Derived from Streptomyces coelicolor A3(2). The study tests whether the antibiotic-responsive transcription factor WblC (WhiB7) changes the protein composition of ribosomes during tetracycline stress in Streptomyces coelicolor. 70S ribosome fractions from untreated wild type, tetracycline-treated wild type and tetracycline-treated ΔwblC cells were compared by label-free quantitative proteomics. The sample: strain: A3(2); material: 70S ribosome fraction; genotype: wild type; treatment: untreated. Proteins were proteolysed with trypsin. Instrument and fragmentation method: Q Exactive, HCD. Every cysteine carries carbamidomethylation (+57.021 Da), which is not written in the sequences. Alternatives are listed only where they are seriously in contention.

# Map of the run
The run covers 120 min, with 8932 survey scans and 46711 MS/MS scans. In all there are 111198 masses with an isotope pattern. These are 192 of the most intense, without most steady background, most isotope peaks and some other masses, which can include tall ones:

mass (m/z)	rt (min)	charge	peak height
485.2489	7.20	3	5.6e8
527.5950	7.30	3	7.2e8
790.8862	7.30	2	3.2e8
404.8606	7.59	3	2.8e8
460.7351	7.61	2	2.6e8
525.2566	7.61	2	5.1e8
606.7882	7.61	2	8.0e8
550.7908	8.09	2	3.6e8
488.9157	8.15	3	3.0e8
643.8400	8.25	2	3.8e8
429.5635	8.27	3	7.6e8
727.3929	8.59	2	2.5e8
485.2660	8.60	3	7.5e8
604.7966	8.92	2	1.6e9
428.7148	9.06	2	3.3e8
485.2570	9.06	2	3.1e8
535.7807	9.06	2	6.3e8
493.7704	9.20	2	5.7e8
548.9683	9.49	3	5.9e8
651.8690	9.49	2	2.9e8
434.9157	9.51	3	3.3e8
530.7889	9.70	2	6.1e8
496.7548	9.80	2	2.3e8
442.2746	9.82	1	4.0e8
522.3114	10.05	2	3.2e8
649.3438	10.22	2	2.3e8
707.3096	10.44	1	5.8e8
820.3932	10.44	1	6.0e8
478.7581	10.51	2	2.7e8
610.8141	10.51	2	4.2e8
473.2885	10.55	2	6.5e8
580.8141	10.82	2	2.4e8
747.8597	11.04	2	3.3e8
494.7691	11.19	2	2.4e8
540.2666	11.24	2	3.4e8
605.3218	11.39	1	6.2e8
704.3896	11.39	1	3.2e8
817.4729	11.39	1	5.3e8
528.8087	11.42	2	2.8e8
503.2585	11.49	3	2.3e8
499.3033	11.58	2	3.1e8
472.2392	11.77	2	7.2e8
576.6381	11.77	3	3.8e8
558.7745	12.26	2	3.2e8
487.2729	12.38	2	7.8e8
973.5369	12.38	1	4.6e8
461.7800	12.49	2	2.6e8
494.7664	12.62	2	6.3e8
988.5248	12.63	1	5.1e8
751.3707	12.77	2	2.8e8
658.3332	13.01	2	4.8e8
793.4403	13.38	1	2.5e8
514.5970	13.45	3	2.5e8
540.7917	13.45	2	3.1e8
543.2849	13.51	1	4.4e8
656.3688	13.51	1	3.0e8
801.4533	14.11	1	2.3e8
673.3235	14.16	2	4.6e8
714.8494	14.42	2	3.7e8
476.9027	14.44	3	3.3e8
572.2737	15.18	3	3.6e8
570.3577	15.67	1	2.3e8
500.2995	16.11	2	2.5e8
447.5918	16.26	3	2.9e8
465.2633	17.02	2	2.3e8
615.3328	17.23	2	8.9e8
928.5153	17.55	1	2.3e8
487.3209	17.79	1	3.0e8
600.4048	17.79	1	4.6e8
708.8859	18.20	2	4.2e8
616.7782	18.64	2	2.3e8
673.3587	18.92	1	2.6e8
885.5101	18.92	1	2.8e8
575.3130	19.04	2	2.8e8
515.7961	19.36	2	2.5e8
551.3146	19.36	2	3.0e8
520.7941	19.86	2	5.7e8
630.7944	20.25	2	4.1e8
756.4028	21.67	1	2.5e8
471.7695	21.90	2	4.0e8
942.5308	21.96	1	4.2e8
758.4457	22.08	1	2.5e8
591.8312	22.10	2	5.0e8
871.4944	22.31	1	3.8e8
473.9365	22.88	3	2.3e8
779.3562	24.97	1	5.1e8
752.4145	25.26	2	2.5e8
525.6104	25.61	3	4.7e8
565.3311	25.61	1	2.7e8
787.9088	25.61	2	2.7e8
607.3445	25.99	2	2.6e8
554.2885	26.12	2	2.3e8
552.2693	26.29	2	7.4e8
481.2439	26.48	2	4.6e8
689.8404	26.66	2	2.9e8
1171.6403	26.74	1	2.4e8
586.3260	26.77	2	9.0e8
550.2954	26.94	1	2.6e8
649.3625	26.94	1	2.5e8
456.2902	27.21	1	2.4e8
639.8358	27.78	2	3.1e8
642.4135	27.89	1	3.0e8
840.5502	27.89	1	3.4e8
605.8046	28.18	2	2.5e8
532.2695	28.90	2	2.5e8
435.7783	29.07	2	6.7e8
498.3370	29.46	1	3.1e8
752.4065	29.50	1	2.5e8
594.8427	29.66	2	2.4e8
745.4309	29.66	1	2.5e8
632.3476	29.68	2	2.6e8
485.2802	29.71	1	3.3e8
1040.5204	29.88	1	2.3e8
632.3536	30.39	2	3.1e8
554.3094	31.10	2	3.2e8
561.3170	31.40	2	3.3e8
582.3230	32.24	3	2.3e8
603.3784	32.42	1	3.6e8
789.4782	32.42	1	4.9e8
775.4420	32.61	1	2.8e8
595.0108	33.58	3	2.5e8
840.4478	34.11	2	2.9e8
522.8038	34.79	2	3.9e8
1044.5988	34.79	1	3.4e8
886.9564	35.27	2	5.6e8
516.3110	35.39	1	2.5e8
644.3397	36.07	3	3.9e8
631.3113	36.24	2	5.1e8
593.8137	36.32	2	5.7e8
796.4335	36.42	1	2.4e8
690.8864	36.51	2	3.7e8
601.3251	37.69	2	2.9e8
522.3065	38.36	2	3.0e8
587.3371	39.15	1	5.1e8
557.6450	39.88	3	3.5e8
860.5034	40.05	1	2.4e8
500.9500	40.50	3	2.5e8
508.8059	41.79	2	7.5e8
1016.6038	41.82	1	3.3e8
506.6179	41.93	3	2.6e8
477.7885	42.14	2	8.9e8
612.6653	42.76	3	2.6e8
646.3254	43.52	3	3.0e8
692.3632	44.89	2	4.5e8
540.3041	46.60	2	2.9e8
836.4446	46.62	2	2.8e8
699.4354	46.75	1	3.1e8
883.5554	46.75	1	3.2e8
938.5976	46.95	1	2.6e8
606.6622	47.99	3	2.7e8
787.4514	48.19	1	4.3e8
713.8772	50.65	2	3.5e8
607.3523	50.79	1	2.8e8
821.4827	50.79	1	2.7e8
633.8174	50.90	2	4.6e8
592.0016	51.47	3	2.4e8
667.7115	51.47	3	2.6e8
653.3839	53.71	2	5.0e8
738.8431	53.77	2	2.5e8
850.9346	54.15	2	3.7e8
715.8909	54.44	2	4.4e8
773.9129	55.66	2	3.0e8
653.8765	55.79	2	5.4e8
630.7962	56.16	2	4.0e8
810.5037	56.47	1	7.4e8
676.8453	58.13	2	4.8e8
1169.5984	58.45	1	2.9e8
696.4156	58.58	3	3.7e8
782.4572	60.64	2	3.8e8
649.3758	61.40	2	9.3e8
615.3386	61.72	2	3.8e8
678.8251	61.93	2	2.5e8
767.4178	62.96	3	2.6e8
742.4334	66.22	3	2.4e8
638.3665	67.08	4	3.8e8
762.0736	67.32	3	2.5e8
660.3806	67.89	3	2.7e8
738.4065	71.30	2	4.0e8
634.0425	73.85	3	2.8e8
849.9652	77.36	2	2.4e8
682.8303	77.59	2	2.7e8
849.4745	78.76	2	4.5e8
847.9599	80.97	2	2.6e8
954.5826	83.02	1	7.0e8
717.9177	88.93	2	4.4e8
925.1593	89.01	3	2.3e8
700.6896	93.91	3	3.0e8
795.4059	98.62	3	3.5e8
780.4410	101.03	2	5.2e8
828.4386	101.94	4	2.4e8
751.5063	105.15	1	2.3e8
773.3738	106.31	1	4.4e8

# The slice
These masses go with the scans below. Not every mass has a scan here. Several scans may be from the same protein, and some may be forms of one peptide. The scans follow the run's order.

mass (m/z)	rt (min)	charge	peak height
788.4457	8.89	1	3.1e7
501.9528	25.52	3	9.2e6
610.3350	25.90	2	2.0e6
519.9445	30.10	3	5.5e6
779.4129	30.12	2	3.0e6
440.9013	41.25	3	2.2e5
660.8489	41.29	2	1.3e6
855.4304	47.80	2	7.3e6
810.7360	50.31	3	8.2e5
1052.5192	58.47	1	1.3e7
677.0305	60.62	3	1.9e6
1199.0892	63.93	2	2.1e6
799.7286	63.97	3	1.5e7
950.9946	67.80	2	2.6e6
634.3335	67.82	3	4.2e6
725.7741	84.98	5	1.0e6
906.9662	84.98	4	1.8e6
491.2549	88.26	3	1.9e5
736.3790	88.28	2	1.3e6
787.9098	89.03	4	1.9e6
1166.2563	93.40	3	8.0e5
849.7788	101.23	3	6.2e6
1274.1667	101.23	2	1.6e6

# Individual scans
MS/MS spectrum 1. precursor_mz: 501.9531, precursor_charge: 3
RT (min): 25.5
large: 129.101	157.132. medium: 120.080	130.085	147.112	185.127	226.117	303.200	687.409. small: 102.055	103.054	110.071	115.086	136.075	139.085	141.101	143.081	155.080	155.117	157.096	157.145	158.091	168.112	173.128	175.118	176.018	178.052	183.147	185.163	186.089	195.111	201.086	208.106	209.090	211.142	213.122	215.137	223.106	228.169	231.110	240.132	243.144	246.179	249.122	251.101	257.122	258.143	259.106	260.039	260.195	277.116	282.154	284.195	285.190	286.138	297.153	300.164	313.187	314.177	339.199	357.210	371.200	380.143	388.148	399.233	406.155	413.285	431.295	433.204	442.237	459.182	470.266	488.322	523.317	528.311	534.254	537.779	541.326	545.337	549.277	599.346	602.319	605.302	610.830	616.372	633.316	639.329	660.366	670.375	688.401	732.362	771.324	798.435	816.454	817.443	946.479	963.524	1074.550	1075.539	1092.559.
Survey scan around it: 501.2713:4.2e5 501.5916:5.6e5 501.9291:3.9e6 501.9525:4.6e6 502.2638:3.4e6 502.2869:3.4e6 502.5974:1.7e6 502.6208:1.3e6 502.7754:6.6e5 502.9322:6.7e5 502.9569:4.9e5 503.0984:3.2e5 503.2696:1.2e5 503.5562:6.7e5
Assignments:
* 147.112 = y1
* 246.179 = y2
* 303.200 = y3
* 431.295 = y4
* 545.337 = y5
* 616.372 = y6
* 687.409 = y7
* 816.454 = y8
* 963.524 = y9
* 1092.559 = y10
* 610.830 = y11²⁺
* 660.366 = y12²⁺
* 185.127 = b2
* 284.195 = b3
* 541.326 = b5
* 688.401 = b6
* 817.443 = b7
* 129.101 = y1-H2O
* 130.085 = y1-NH3
* 228.169 = y2-H2O
* 285.190 = y3-H2O
* 413.285 = y4-H2O
* 528.311 = y5-NH3
* 599.346 = y6-NH3
* 798.435 = y8-H2O
* 1074.550 = y10-H2O
* 1075.539 = y10-NH3
* 537.779 = y10-H2O²⁺
* 602.319 = y11-NH3²⁺
* 523.317 = b5-H2O
* 157.132 = a2
* 115.086 = internal AA-CO
* 143.081 = internal AA
* 157.096 = internal GV
* 201.086 = internal EA
* 240.132 = internal KE-H2O
* 243.144 = internal NK
* 249.122 = internal EF-CO
* 257.122 = internal AAN
* 258.143 = internal KE
* 259.106 = internal EF-H2O
* 277.116 = internal EF
* 300.164 = internal NKG
* 314.177 = internal ANK
* 339.199 = internal VKE-H2O
* 357.210 = internal VKE
* 371.200 = internal ANKG
* 388.148 = internal EFE-H2O
* 399.233 = internal NKGV
* 406.155 = internal EFE
* 534.254 = internal KEFE
* 102.055 = immonium E
* 120.080 = immonium F
Match: ALVKEFEAANKGVK
Reliability: 99%
Other candidates: n/a

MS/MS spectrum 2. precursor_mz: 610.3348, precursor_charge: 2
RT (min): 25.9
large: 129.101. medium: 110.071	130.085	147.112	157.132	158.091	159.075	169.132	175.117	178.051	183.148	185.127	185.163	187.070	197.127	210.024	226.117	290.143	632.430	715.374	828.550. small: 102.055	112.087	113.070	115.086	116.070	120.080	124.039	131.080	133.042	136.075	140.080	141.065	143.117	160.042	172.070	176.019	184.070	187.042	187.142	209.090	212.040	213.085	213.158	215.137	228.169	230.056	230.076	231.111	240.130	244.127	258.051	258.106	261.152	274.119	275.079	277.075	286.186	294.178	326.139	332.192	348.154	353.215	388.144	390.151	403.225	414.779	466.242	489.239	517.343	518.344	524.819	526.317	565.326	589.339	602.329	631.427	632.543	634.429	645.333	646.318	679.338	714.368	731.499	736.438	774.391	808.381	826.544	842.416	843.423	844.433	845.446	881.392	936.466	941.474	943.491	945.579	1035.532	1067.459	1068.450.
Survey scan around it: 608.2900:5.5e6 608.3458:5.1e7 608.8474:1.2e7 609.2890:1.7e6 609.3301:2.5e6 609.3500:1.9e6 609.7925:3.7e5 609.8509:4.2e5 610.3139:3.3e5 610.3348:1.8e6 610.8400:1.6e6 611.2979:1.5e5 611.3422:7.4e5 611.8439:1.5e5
Compared with scan 1, the neutral mass is about 284.18 Da lighter. The peaks in common include that scan's b2 and y1. Shifted by that mass: scan 1's y5 to 261.152 (y2 here), y6 to 332.192 (y3 here), y7 to 403.225 (y4 here), y9 to 679.338 (y6 here), y10 to 808.381 (y7 here).
Assignments:
* 147.112 = y1
* 261.152 = y2
* 332.192 = y3
* 403.225 = y4
* 679.338 = y6
* 808.381 = y7
* 936.466 = y8
* 1035.532 = y9
* 185.127 = b2
* 129.101 = y1-H2O
* 130.085 = y1-NH3
* 244.127 = y2-NH3
* 157.132 = a2
* 102.055 = immonium E
* 120.080 = immonium F
Match: ALVKEFEAANK
Reliability: 90%
Other candidates: n/a

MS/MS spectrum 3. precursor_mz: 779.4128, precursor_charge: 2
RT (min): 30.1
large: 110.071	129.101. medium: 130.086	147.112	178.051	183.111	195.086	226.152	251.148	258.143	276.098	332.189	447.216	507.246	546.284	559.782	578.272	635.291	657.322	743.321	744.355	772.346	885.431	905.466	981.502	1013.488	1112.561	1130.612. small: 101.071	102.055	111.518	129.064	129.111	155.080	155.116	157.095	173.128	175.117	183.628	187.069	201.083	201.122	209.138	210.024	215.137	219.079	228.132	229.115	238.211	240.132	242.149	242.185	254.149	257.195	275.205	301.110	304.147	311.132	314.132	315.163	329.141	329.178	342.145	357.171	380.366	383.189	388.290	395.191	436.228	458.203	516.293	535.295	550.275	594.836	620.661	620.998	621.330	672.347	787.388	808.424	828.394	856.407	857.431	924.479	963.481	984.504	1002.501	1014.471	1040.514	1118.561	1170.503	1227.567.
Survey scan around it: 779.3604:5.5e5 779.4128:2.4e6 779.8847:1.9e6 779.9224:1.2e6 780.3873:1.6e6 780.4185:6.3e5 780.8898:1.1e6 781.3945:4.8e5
Assignments:
* 147.112 = y1
* 275.205 = y2
* 388.290 = y3
* 905.466 = y7
* 1130.612 = y9
* 129.064 = b2
* 228.132 = b3
* 357.171 = b4
* 129.101 = y1-H2O
* 130.086 = y1-NH3
* 257.195 = y2-H2O
* 787.388 = y6-NH3
* 101.071 = a2
* 329.178 = a4
* 102.055 = immonium E
Match: AGVEAPKTWDDLKK
Reliability: 90%
Other candidates: n/a

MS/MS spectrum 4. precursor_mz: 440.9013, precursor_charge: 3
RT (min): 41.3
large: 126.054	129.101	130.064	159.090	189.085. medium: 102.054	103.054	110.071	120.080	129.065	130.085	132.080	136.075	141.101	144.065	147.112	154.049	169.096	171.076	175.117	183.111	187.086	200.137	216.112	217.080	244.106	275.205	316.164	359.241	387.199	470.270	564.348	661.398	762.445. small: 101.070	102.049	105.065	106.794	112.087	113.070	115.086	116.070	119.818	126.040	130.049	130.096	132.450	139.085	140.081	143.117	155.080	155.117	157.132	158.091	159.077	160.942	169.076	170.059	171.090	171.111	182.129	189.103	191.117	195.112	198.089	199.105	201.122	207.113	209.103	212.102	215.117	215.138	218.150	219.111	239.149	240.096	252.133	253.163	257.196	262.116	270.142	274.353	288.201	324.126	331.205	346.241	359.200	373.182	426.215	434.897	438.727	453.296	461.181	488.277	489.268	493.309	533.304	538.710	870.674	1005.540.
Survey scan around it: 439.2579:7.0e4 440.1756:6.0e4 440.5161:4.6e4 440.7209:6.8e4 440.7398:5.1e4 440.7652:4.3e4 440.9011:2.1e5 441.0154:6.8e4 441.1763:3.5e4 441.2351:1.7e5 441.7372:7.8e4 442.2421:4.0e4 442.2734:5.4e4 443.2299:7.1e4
Assignments:
* 147.112 = y1
* 275.205 = y2
* 346.241 = y3
* 493.309 = y4
* 564.348 = y5
* 661.398 = y6
* 331.205 = y6²⁺
* 762.445 = y7
* 1005.540 = y9
* 217.080 = b2
* 129.101 = y1-H2O
* 130.085 = y1-NH3
* 257.196 = y2-H2O
* 189.085 = a2
* 434.897 = p-H2O³⁺
* 252.133 = internal TPA-H2O
* 270.142 = internal TPA
* 316.164 = internal PAF
* 387.199 = internal PAFA
* 102.054 = immonium E
* 120.080 = immonium F
* 159.090 = immonium W
Match: SEVGWTPAFAKK
Reliability: 99%
Other candidates: n/a

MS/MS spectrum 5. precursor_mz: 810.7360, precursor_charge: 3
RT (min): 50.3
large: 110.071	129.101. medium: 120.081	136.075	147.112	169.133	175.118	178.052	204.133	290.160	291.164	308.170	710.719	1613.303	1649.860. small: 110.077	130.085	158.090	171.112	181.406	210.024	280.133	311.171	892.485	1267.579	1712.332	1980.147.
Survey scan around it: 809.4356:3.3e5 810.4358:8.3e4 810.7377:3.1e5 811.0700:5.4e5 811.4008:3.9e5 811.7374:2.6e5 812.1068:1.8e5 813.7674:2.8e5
Assignments:
* 147.112 = y1
* 204.133 = y2
* 291.164 = y3
* 171.112 = b2
* 308.170 = b3
* 129.101 = y1-H2O
* 130.085 = y1-NH3
* 290.160 = b3-H2O
* 110.071 = immonium H
* 120.081 = immonium F
* 136.075 = immonium Y
Match: GLHKADTTADAYAHIQEAFVSGK
Reliability: 60%
Other candidates: n/a

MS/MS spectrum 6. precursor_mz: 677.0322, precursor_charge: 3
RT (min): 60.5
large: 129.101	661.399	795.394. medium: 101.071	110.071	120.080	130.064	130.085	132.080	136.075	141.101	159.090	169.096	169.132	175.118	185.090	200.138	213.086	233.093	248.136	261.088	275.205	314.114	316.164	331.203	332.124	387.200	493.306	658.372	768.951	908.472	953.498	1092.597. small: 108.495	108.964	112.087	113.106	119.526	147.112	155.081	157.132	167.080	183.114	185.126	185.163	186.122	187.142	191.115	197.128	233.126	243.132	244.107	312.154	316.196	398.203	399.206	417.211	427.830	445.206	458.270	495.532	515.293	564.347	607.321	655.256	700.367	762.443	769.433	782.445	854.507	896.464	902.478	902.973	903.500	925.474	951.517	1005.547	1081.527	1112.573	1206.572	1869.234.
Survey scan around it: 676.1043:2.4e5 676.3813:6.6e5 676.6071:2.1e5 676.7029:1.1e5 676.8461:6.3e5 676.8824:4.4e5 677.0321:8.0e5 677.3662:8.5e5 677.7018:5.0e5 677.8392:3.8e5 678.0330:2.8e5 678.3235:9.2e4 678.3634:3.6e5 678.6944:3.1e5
Compared with scan 4, this peptide measures about 708.39 Da heavier. The peaks in common include that scan's y1, y2, y4, y5, y6, y6²⁺, y7 and y9. Moved by the same mass: that scan's b2 to 925.474 (b9 here).
Assignments:
* 147.112 = y1
* 275.205 = y2
* 493.306 = y4
* 564.347 = y5
* 661.399 = y6
* 331.203 = y6²⁺
* 762.443 = y7
* 1005.547 = y9
* 902.478 = y16²⁺
* 925.474 = b9
* 129.101 = y1-H2O
* 130.085 = y1-NH3
* 101.071 = a2
* 312.154 = internal PDV
* 316.164 = internal PAF
* 387.200 = internal PAFA
* 417.211 = internal TPAF
* 515.293 = internal PAFAK
* 112.087 = immonium R-NH3
* 120.080 = immonium F
* 159.090 = immonium W
* 902.973 = y16²⁺ 13C
Match: GAPDVLRSEVGWTPAFAKK
Reliability: 99%
Other candidates: n/a
Likely interfering peptide: EMALLPYTSTAR (2+, m/z 676.84): y1 175.118, b2 261.088, b3 332.124, b4 445.206, y7 795.394, y8 908.472, y10 1092.597

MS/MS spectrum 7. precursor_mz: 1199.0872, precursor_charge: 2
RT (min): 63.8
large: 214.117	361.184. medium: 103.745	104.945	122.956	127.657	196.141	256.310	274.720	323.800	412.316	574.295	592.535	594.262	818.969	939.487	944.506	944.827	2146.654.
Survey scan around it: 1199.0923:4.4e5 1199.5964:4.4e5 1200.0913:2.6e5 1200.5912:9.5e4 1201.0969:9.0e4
Assignments:
* 214.117 = b2
* 361.184 = b3
* 574.295 = b5
Match: VNFVNVPFDQAQNKFDTAAGSK
Reliability: 60%
Other candidates: n/a

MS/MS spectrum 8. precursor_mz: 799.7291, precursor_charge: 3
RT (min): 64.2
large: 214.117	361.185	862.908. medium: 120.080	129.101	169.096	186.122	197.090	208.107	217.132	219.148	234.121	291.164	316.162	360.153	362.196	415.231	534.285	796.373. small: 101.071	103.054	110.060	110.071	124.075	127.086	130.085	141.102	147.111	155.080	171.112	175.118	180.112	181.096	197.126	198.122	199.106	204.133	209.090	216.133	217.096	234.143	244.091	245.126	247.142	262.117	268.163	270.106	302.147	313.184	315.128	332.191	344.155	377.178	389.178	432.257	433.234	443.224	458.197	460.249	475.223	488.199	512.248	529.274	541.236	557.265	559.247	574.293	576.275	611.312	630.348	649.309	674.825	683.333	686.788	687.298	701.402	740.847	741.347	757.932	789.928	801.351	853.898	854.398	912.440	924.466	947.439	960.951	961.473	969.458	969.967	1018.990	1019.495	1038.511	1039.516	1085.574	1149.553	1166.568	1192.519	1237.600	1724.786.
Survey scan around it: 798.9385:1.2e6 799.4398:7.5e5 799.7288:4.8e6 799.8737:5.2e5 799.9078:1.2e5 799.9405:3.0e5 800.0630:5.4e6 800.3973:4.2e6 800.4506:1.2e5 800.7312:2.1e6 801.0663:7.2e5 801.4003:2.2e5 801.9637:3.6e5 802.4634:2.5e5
Assignments:
* 147.111 = y1
* 234.143 = y2
* 291.164 = y3
* 362.196 = y4
* 433.234 = y5
* 534.285 = y6
* 649.309 = y7
* 796.373 = y8
* 924.466 = y9
* 1038.511 = y10
* 1166.568 = y11
* 1237.600 = y12
* 683.333 = y13²⁺
* 740.847 = y14²⁺
* 1724.786 = y16
* 862.908 = y16²⁺
* 912.440 = y17²⁺
* 969.458 = y18²⁺
* 1018.990 = y19²⁺
* 1149.553 = y21²⁺
* 214.117 = b2
* 361.185 = b3
* 460.249 = b4
* 574.293 = b5
* 129.101 = y1-H2O
* 130.085 = y1-NH3
* 216.133 = y2-H2O
* 415.231 = y5-H2O
* 674.825 = y13-NH3²⁺
* 853.898 = y16-H2O²⁺
* 854.398 = y16-NH3²⁺
* 960.951 = y18-NH3²⁺
* 197.090 = b2-NH3
* 344.155 = b3-NH3
* 443.224 = b4-NH3
* 557.265 = b5-NH3
* 186.122 = a2
* 432.257 = a4
* 197.126 = internal VP
* 217.132 = internal PF-CO
* 219.148 = internal FV-CO
* 234.121 = internal NF-CO
* 244.091 = internal DQ
* 245.126 = internal PF
* 247.142 = internal FV
* 262.117 = internal NF
* 313.184 = internal VNV
* 315.128 = internal DQA
* 360.153 = internal PFD
* 475.223 = internal NFVN
* 559.247 = internal PFDQA
* 687.298 = internal PFDQAQ
* 101.071 = immonium Q
* 120.080 = immonium F
* 741.347 = y14²⁺ 13C
* 969.967 = y18²⁺ 13C
* 1019.495 = y19²⁺ 13C
* 1039.516 = y10 13C
Match: VNFVNVPFDQAQNKFDTAAGSK
Reliability: 99%
Other candidates: n/a

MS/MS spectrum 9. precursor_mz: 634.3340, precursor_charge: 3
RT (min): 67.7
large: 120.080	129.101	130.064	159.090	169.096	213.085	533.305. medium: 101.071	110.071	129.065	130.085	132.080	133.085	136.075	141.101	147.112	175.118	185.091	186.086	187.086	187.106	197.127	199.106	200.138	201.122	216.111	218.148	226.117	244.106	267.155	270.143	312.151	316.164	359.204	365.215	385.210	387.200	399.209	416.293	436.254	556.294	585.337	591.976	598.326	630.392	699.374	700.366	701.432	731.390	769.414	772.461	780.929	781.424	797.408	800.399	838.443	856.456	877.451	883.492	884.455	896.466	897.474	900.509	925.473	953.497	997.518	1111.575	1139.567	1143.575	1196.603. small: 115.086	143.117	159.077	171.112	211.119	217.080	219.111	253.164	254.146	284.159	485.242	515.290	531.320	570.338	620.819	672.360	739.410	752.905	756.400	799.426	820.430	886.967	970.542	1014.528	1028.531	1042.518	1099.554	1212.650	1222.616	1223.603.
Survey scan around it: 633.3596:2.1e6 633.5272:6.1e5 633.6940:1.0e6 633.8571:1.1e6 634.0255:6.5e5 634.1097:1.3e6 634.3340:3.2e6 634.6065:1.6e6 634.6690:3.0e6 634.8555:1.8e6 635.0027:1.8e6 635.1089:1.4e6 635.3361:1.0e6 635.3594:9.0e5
Compared with scan 6, this peptide measures about 128.09 Da lighter. Recurring here: that scan's b9 and y1. Moved by the same mass, divided by the ion's charge: that scan's y4 to 365.215 (y3 here), y5 to 436.254 (y4 here), y6 to 533.305 (y5 here), y6²⁺ to 267.155 (y5²⁺ here), y9 to 877.451 (y8 here).
Assignments:
* 147.112 = y1
* 218.148 = y2
* 365.215 = y3
* 436.254 = y4
* 533.305 = y5
* 267.155 = y5²⁺
* 820.430 = y7
* 877.451 = y8
* 731.390 = y13²⁺
* 780.929 = y14²⁺
* 838.443 = y15²⁺
* 886.967 = y16²⁺
* 129.065 = b2
* 226.117 = b3
* 925.473 = b9
* 129.101 = y1-H2O
* 130.085 = y1-NH3
* 200.138 = y2-H2O
* 201.122 = y2-NH3
* 101.071 = a2
* 897.474 = a9
* 270.143 = internal TPA
* 312.151 = internal PDV
* 316.164 = internal PAF
* 387.200 = internal PAFA
* 120.080 = immonium F
* 159.090 = immonium W
* 781.424 = y14²⁺ 13C
Match: GAPDVLRSEVGWTPAFAK
Reliability: 99%
Other candidates: n/a

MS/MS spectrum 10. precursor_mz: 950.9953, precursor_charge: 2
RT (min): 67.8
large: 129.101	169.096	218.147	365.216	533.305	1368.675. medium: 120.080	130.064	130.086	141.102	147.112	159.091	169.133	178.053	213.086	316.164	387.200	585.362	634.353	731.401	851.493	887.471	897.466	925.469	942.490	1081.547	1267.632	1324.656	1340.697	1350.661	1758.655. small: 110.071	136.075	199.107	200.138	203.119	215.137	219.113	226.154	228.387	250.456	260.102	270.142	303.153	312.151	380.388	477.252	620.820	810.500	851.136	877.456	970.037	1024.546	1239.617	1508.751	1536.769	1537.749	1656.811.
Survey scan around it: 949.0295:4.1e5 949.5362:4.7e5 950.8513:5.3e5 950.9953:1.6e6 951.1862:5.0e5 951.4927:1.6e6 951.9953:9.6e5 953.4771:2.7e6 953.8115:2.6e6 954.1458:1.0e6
The same neutral mass as scan 9, at another charge and at about the same time. Shared peaks include scan 9's b9, y1, y2, y3, y5, y8 and y13²⁺.
Assignments:
* 147.112 = y1
* 218.147 = y2
* 365.216 = y3
* 533.305 = y5
* 634.353 = y6
* 877.456 = y8
* 731.401 = y13²⁺
* 925.469 = b9
* 1024.546 = b10
* 1081.547 = b11
* 1267.632 = b12
* 1368.675 = b13
* 1536.769 = b15
* 129.101 = y1-H2O
* 130.086 = y1-NH3
* 200.138 = y2-H2O
* 1350.661 = b13-H2O
* 1340.697 = a13
* 942.490 = p-NH3²⁺
* 141.102 = internal AP-CO
* 169.096 = internal AP
* 199.107 = internal TP
* 213.086 = internal PD
* 219.113 = internal AF
* 270.142 = internal TPA
* 316.164 = internal PAF
* 387.200 = internal PAFA
* 120.080 = immonium F
* 159.091 = immonium W
Match: GAPDVLRSEVGWTPAFAK
Reliability: 99%
Other candidates: n/a

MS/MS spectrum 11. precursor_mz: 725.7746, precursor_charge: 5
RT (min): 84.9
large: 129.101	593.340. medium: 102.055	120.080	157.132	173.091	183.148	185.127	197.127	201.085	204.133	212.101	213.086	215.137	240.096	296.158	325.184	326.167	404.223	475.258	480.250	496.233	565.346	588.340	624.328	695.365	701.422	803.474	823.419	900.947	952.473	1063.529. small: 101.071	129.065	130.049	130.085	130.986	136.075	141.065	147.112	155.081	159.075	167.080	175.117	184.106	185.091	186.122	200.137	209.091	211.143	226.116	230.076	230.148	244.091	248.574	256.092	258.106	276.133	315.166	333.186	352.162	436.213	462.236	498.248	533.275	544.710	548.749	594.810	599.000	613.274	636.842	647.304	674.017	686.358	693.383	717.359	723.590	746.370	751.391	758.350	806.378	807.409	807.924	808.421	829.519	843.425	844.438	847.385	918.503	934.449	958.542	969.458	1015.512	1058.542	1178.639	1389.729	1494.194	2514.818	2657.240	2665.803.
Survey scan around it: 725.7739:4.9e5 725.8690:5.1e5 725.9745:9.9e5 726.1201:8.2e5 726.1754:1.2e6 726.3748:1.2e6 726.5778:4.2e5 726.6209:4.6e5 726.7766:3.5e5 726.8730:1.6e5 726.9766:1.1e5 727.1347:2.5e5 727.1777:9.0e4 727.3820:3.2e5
Assignments:
* 147.112 = y1
* 204.133 = y2
* 496.233 = y4
* 624.328 = y5
* 695.365 = y6
* 823.419 = y7
* 952.473 = y8
* 533.275 = y9²⁺
* 1178.639 = y10
* 807.409 = y21³⁺
* 186.122 = b2
* 333.186 = b3
* 480.250 = b4
* 593.340 = b5
* 803.474 = b7
* 918.503 = b8
* 1389.729 = b13
* 129.101 = y1-H2O
* 130.085 = y1-NH3
* 315.166 = y3-H2O
* 934.449 = y8-H2O
* 1058.542 = b10-H2O
* 686.358 = b13-H2O²⁺
* 565.346 = a5
* 325.184 = internal PNL
* 326.167 = internal PLD
* 352.162 = internal GFF
* 404.223 = internal KFQ
* 613.274 = internal PLDGTE
* 101.071 = immonium Q
* 102.055 = immonium E
* 120.080 = immonium F
* 136.075 = immonium Y
Match: KGFFLPLDGTEALAEQDKFQPNLIEQAKYEGK
Reliability: 99%
Other candidates: n/a

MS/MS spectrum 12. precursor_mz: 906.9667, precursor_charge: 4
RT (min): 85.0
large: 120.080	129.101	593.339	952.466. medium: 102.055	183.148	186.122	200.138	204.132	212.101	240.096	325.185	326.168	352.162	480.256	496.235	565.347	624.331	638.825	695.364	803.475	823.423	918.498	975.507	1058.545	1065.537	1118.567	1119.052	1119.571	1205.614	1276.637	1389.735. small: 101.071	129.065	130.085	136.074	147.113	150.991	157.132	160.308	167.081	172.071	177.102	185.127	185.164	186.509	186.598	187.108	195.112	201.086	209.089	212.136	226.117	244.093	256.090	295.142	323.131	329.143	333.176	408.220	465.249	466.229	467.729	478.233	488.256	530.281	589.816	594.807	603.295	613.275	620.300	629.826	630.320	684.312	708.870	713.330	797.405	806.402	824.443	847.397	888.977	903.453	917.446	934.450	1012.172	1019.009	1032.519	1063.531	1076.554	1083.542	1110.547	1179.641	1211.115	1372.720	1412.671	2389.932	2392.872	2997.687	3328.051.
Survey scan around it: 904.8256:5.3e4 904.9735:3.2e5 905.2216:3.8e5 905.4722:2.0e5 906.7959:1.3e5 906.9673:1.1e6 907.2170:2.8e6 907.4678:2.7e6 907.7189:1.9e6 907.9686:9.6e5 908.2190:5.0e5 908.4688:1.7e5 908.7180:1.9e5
The same neutral mass as scan 11, in a different charge state and at about the same time. The peaks in common include that scan's b13, y1, y2, y4, y5, y6, y7 and y8.
Assignments:
* 147.113 = y1
* 204.132 = y2
* 333.176 = y3
* 496.235 = y4
* 624.331 = y5
* 695.364 = y6
* 823.423 = y7
* 952.466 = y8
* 1065.537 = y9
* 589.816 = y10²⁺
* 186.122 = b2
* 480.256 = b4
* 593.339 = b5
* 803.475 = b7
* 918.498 = b8
* 975.507 = b9
* 488.256 = b9²⁺
* 1076.554 = b10
* 1205.614 = b11
* 1276.637 = b12
* 638.825 = b12²⁺
* 1389.735 = b13
* 1118.567 = b20²⁺
* 129.101 = y1-H2O
* 130.085 = y1-NH3
* 187.108 = y2-NH3
* 478.233 = y4-H2O
* 806.402 = y7-NH3
* 934.450 = y8-H2O
* 467.729 = y8-H2O²⁺
* 1058.545 = b10-H2O
* 530.281 = b10-NH3²⁺
* 629.826 = b12-H2O²⁺
* 630.320 = b12-NH3²⁺
* 1372.720 = b13-NH3
* 565.347 = a5
* 157.132 = internal AL-CO
* 185.127 = internal AL
* 200.138 = internal AK
* 201.086 = internal EA
* 212.101 = internal PN
* 226.117 = internal QP
* 244.093 = internal QD
* 295.142 = internal FF
* 325.185 = internal PNL
* 326.168 = internal PLD
* 329.143 = internal AEQ
* 352.162 = internal GFF
* 465.249 = internal GFFL
* 613.275 = internal PLDGTE
* 101.071 = immonium Q
* 102.055 = immonium E
* 120.080 = immonium F
* 136.074 = immonium Y
Match: KGFFLPLDGTEALAEQDKFQPNLIEQAKYEGK
Reliability: 99%
Other candidates: n/a

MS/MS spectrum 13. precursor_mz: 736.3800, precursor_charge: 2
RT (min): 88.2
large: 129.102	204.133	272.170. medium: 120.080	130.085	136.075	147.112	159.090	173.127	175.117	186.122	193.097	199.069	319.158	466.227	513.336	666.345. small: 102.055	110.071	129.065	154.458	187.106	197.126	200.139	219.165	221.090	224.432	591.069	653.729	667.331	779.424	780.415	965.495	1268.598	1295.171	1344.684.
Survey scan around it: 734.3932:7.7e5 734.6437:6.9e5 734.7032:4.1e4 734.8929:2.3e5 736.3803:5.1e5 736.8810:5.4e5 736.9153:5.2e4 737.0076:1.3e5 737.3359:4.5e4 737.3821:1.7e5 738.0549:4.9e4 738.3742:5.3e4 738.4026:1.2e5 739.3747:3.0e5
Assignments:
* 147.112 = y1
* 204.133 = y2
* 319.158 = y3
* 466.227 = y4
* 666.345 = y6
* 779.424 = y7
* 965.495 = y8
* 186.122 = b2
* 129.102 = y1-H2O
* 130.085 = y1-NH3
* 187.106 = y2-NH3
* 193.097 = internal GY-CO
* 221.090 = internal GY
* 120.080 = immonium F
* 136.075 = immonium Y
* 159.090 = immonium W
Match: KGYGTWLSLFDGK
Reliability: 99%
Other candidates: n/a

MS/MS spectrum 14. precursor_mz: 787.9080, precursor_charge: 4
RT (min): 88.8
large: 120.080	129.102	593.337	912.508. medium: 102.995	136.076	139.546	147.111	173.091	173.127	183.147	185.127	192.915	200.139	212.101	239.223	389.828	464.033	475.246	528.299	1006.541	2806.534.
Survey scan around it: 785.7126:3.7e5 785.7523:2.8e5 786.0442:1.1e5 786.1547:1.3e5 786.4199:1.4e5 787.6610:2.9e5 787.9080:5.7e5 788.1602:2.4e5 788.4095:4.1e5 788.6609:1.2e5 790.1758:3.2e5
Assignments:
* 147.111 = y1
* 475.246 = y4
* 912.508 = y8
* 593.337 = b5
* 129.102 = y1-H2O
* 200.139 = y2-H2O
* 120.080 = immonium F
Match: KGFFLPLDGTEALAEQDKFQPNLIEQAK with an M+1 precursor
Reliability: 40%
Other candidates: KGFFLPLDGTEALAEQ(deam)DKFQPNLIEQAK (prob. 10%); KGFFLPLDGTEALAEQDKFQ(deam)PNLIEQAK (prob. 10%)

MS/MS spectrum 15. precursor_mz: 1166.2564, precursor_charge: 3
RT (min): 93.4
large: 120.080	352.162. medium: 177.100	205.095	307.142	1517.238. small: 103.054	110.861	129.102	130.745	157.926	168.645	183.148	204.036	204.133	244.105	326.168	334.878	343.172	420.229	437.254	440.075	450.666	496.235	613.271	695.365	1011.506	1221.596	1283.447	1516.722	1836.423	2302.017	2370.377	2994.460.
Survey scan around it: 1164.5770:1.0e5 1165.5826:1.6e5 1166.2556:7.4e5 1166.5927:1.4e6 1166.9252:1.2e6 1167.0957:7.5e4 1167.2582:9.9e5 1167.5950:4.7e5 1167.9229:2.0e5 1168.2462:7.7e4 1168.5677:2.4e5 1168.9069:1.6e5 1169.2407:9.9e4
Relative to scan 11, this peptide measures about 128.09 Da lighter. Shared peaks include that scan's y2, y4 and y6. Moved by the same mass: scan 11's b3 to 205.095 (b2 here), b4 to 352.162 (b3 here).
Assignments:
* 204.133 = y2
* 496.235 = y4
* 695.365 = y6
* 205.095 = b2
* 352.162 = b3
* 129.102 = y1-H2O
* 177.100 = a2
* 326.168 = internal PLD
* 120.080 = immonium F
Match: GFFLPLDGTEALAEQDKFQPNLIEQAKYEGK
Reliability: 60%
Other candidates: n/a

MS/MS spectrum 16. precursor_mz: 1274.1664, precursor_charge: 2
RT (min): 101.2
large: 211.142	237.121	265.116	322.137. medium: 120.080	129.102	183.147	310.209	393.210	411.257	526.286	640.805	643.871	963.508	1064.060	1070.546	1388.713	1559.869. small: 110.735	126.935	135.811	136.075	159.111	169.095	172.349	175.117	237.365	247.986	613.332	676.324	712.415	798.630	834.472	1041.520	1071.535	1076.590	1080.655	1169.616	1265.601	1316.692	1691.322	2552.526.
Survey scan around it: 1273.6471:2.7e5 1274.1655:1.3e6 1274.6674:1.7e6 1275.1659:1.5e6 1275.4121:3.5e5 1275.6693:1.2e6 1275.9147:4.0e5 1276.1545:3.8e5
Assignments:
* 1070.546 = y8
* 1169.616 = y9
* 1316.692 = y10
* 1064.060 = y18²⁺
* 265.116 = b2
* 322.137 = b3
* 129.102 = y1-H2O
* 613.332 = b6-H2O
* 237.121 = a2
* 183.147 = internal PL-CO
* 211.142 = internal PL
* 310.209 = internal VPL
* 411.257 = internal PLVT
* 526.286 = internal PLVTD
* 120.080 = immonium F
* 136.075 = immonium Y
Match: TYGVPLVTDTLAFVYNKELFEK
Reliability: 90%
Other candidates: n/a

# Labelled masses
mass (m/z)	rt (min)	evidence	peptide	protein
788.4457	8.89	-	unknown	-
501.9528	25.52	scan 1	ALVKEFEAANKGVK	malE
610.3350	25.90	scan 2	ALVKEFEAANK	malE
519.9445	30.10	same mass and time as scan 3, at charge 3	AGVEAPKTWDDLKK	malE
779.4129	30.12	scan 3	AGVEAPKTWDDLKK	malE
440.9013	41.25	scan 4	SEVGWTPAFAKK	malE
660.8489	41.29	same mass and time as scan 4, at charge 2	SEVGWTPAFAKK	malE
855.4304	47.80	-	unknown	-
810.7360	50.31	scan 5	GLHKADTTADAYAHIQEAFVSGK (uncertain)	malE, if the peptide is right
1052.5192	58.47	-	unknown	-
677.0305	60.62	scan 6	GAPDVLRSEVGWTPAFAKK	malE
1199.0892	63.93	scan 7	VNFVNVPFDQAQNKFDTAAGSK (uncertain)	malE, if the peptide is right
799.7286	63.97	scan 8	VNFVNVPFDQAQNKFDTAAGSK	malE
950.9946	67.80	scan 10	GAPDVLRSEVGWTPAFAK	malE
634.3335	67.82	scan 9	GAPDVLRSEVGWTPAFAK	malE
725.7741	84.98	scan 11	KGFFLPLDGTEALAEQDKFQPNLIEQAKYEGK	malE
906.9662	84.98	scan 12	KGFFLPLDGTEALAEQDKFQPNLIEQAKYEGK	malE
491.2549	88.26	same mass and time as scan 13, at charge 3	KGYGTWLSLFDGK	malE
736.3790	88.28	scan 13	KGYGTWLSLFDGK	malE
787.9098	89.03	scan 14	KGFFLPLDGTEALAEQDKFQPNLIEQAK with an M+1 precursor (only a guess)	malE, if the peptide is right
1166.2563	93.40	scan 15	GFFLPLDGTEALAEQDKFQPNLIEQAKYEGK (uncertain)	malE, if the peptide is right
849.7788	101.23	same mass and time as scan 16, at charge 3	TYGVPLVTDTLAFVYNKELFEK	malE
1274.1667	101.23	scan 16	TYGVPLVTDTLAFVYNKELFEK	malE

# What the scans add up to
- Scans 1, 2, 3, 4, 6, 8, 9, 10, 11, 12, 13 and 16: 10 peptides of Maltose-binding protein (malE, Q7AKP1). These scans cover residues 54-175 and 226-238 of its 423 residues. Scans 5, 7, 14 and 15 may belong here too.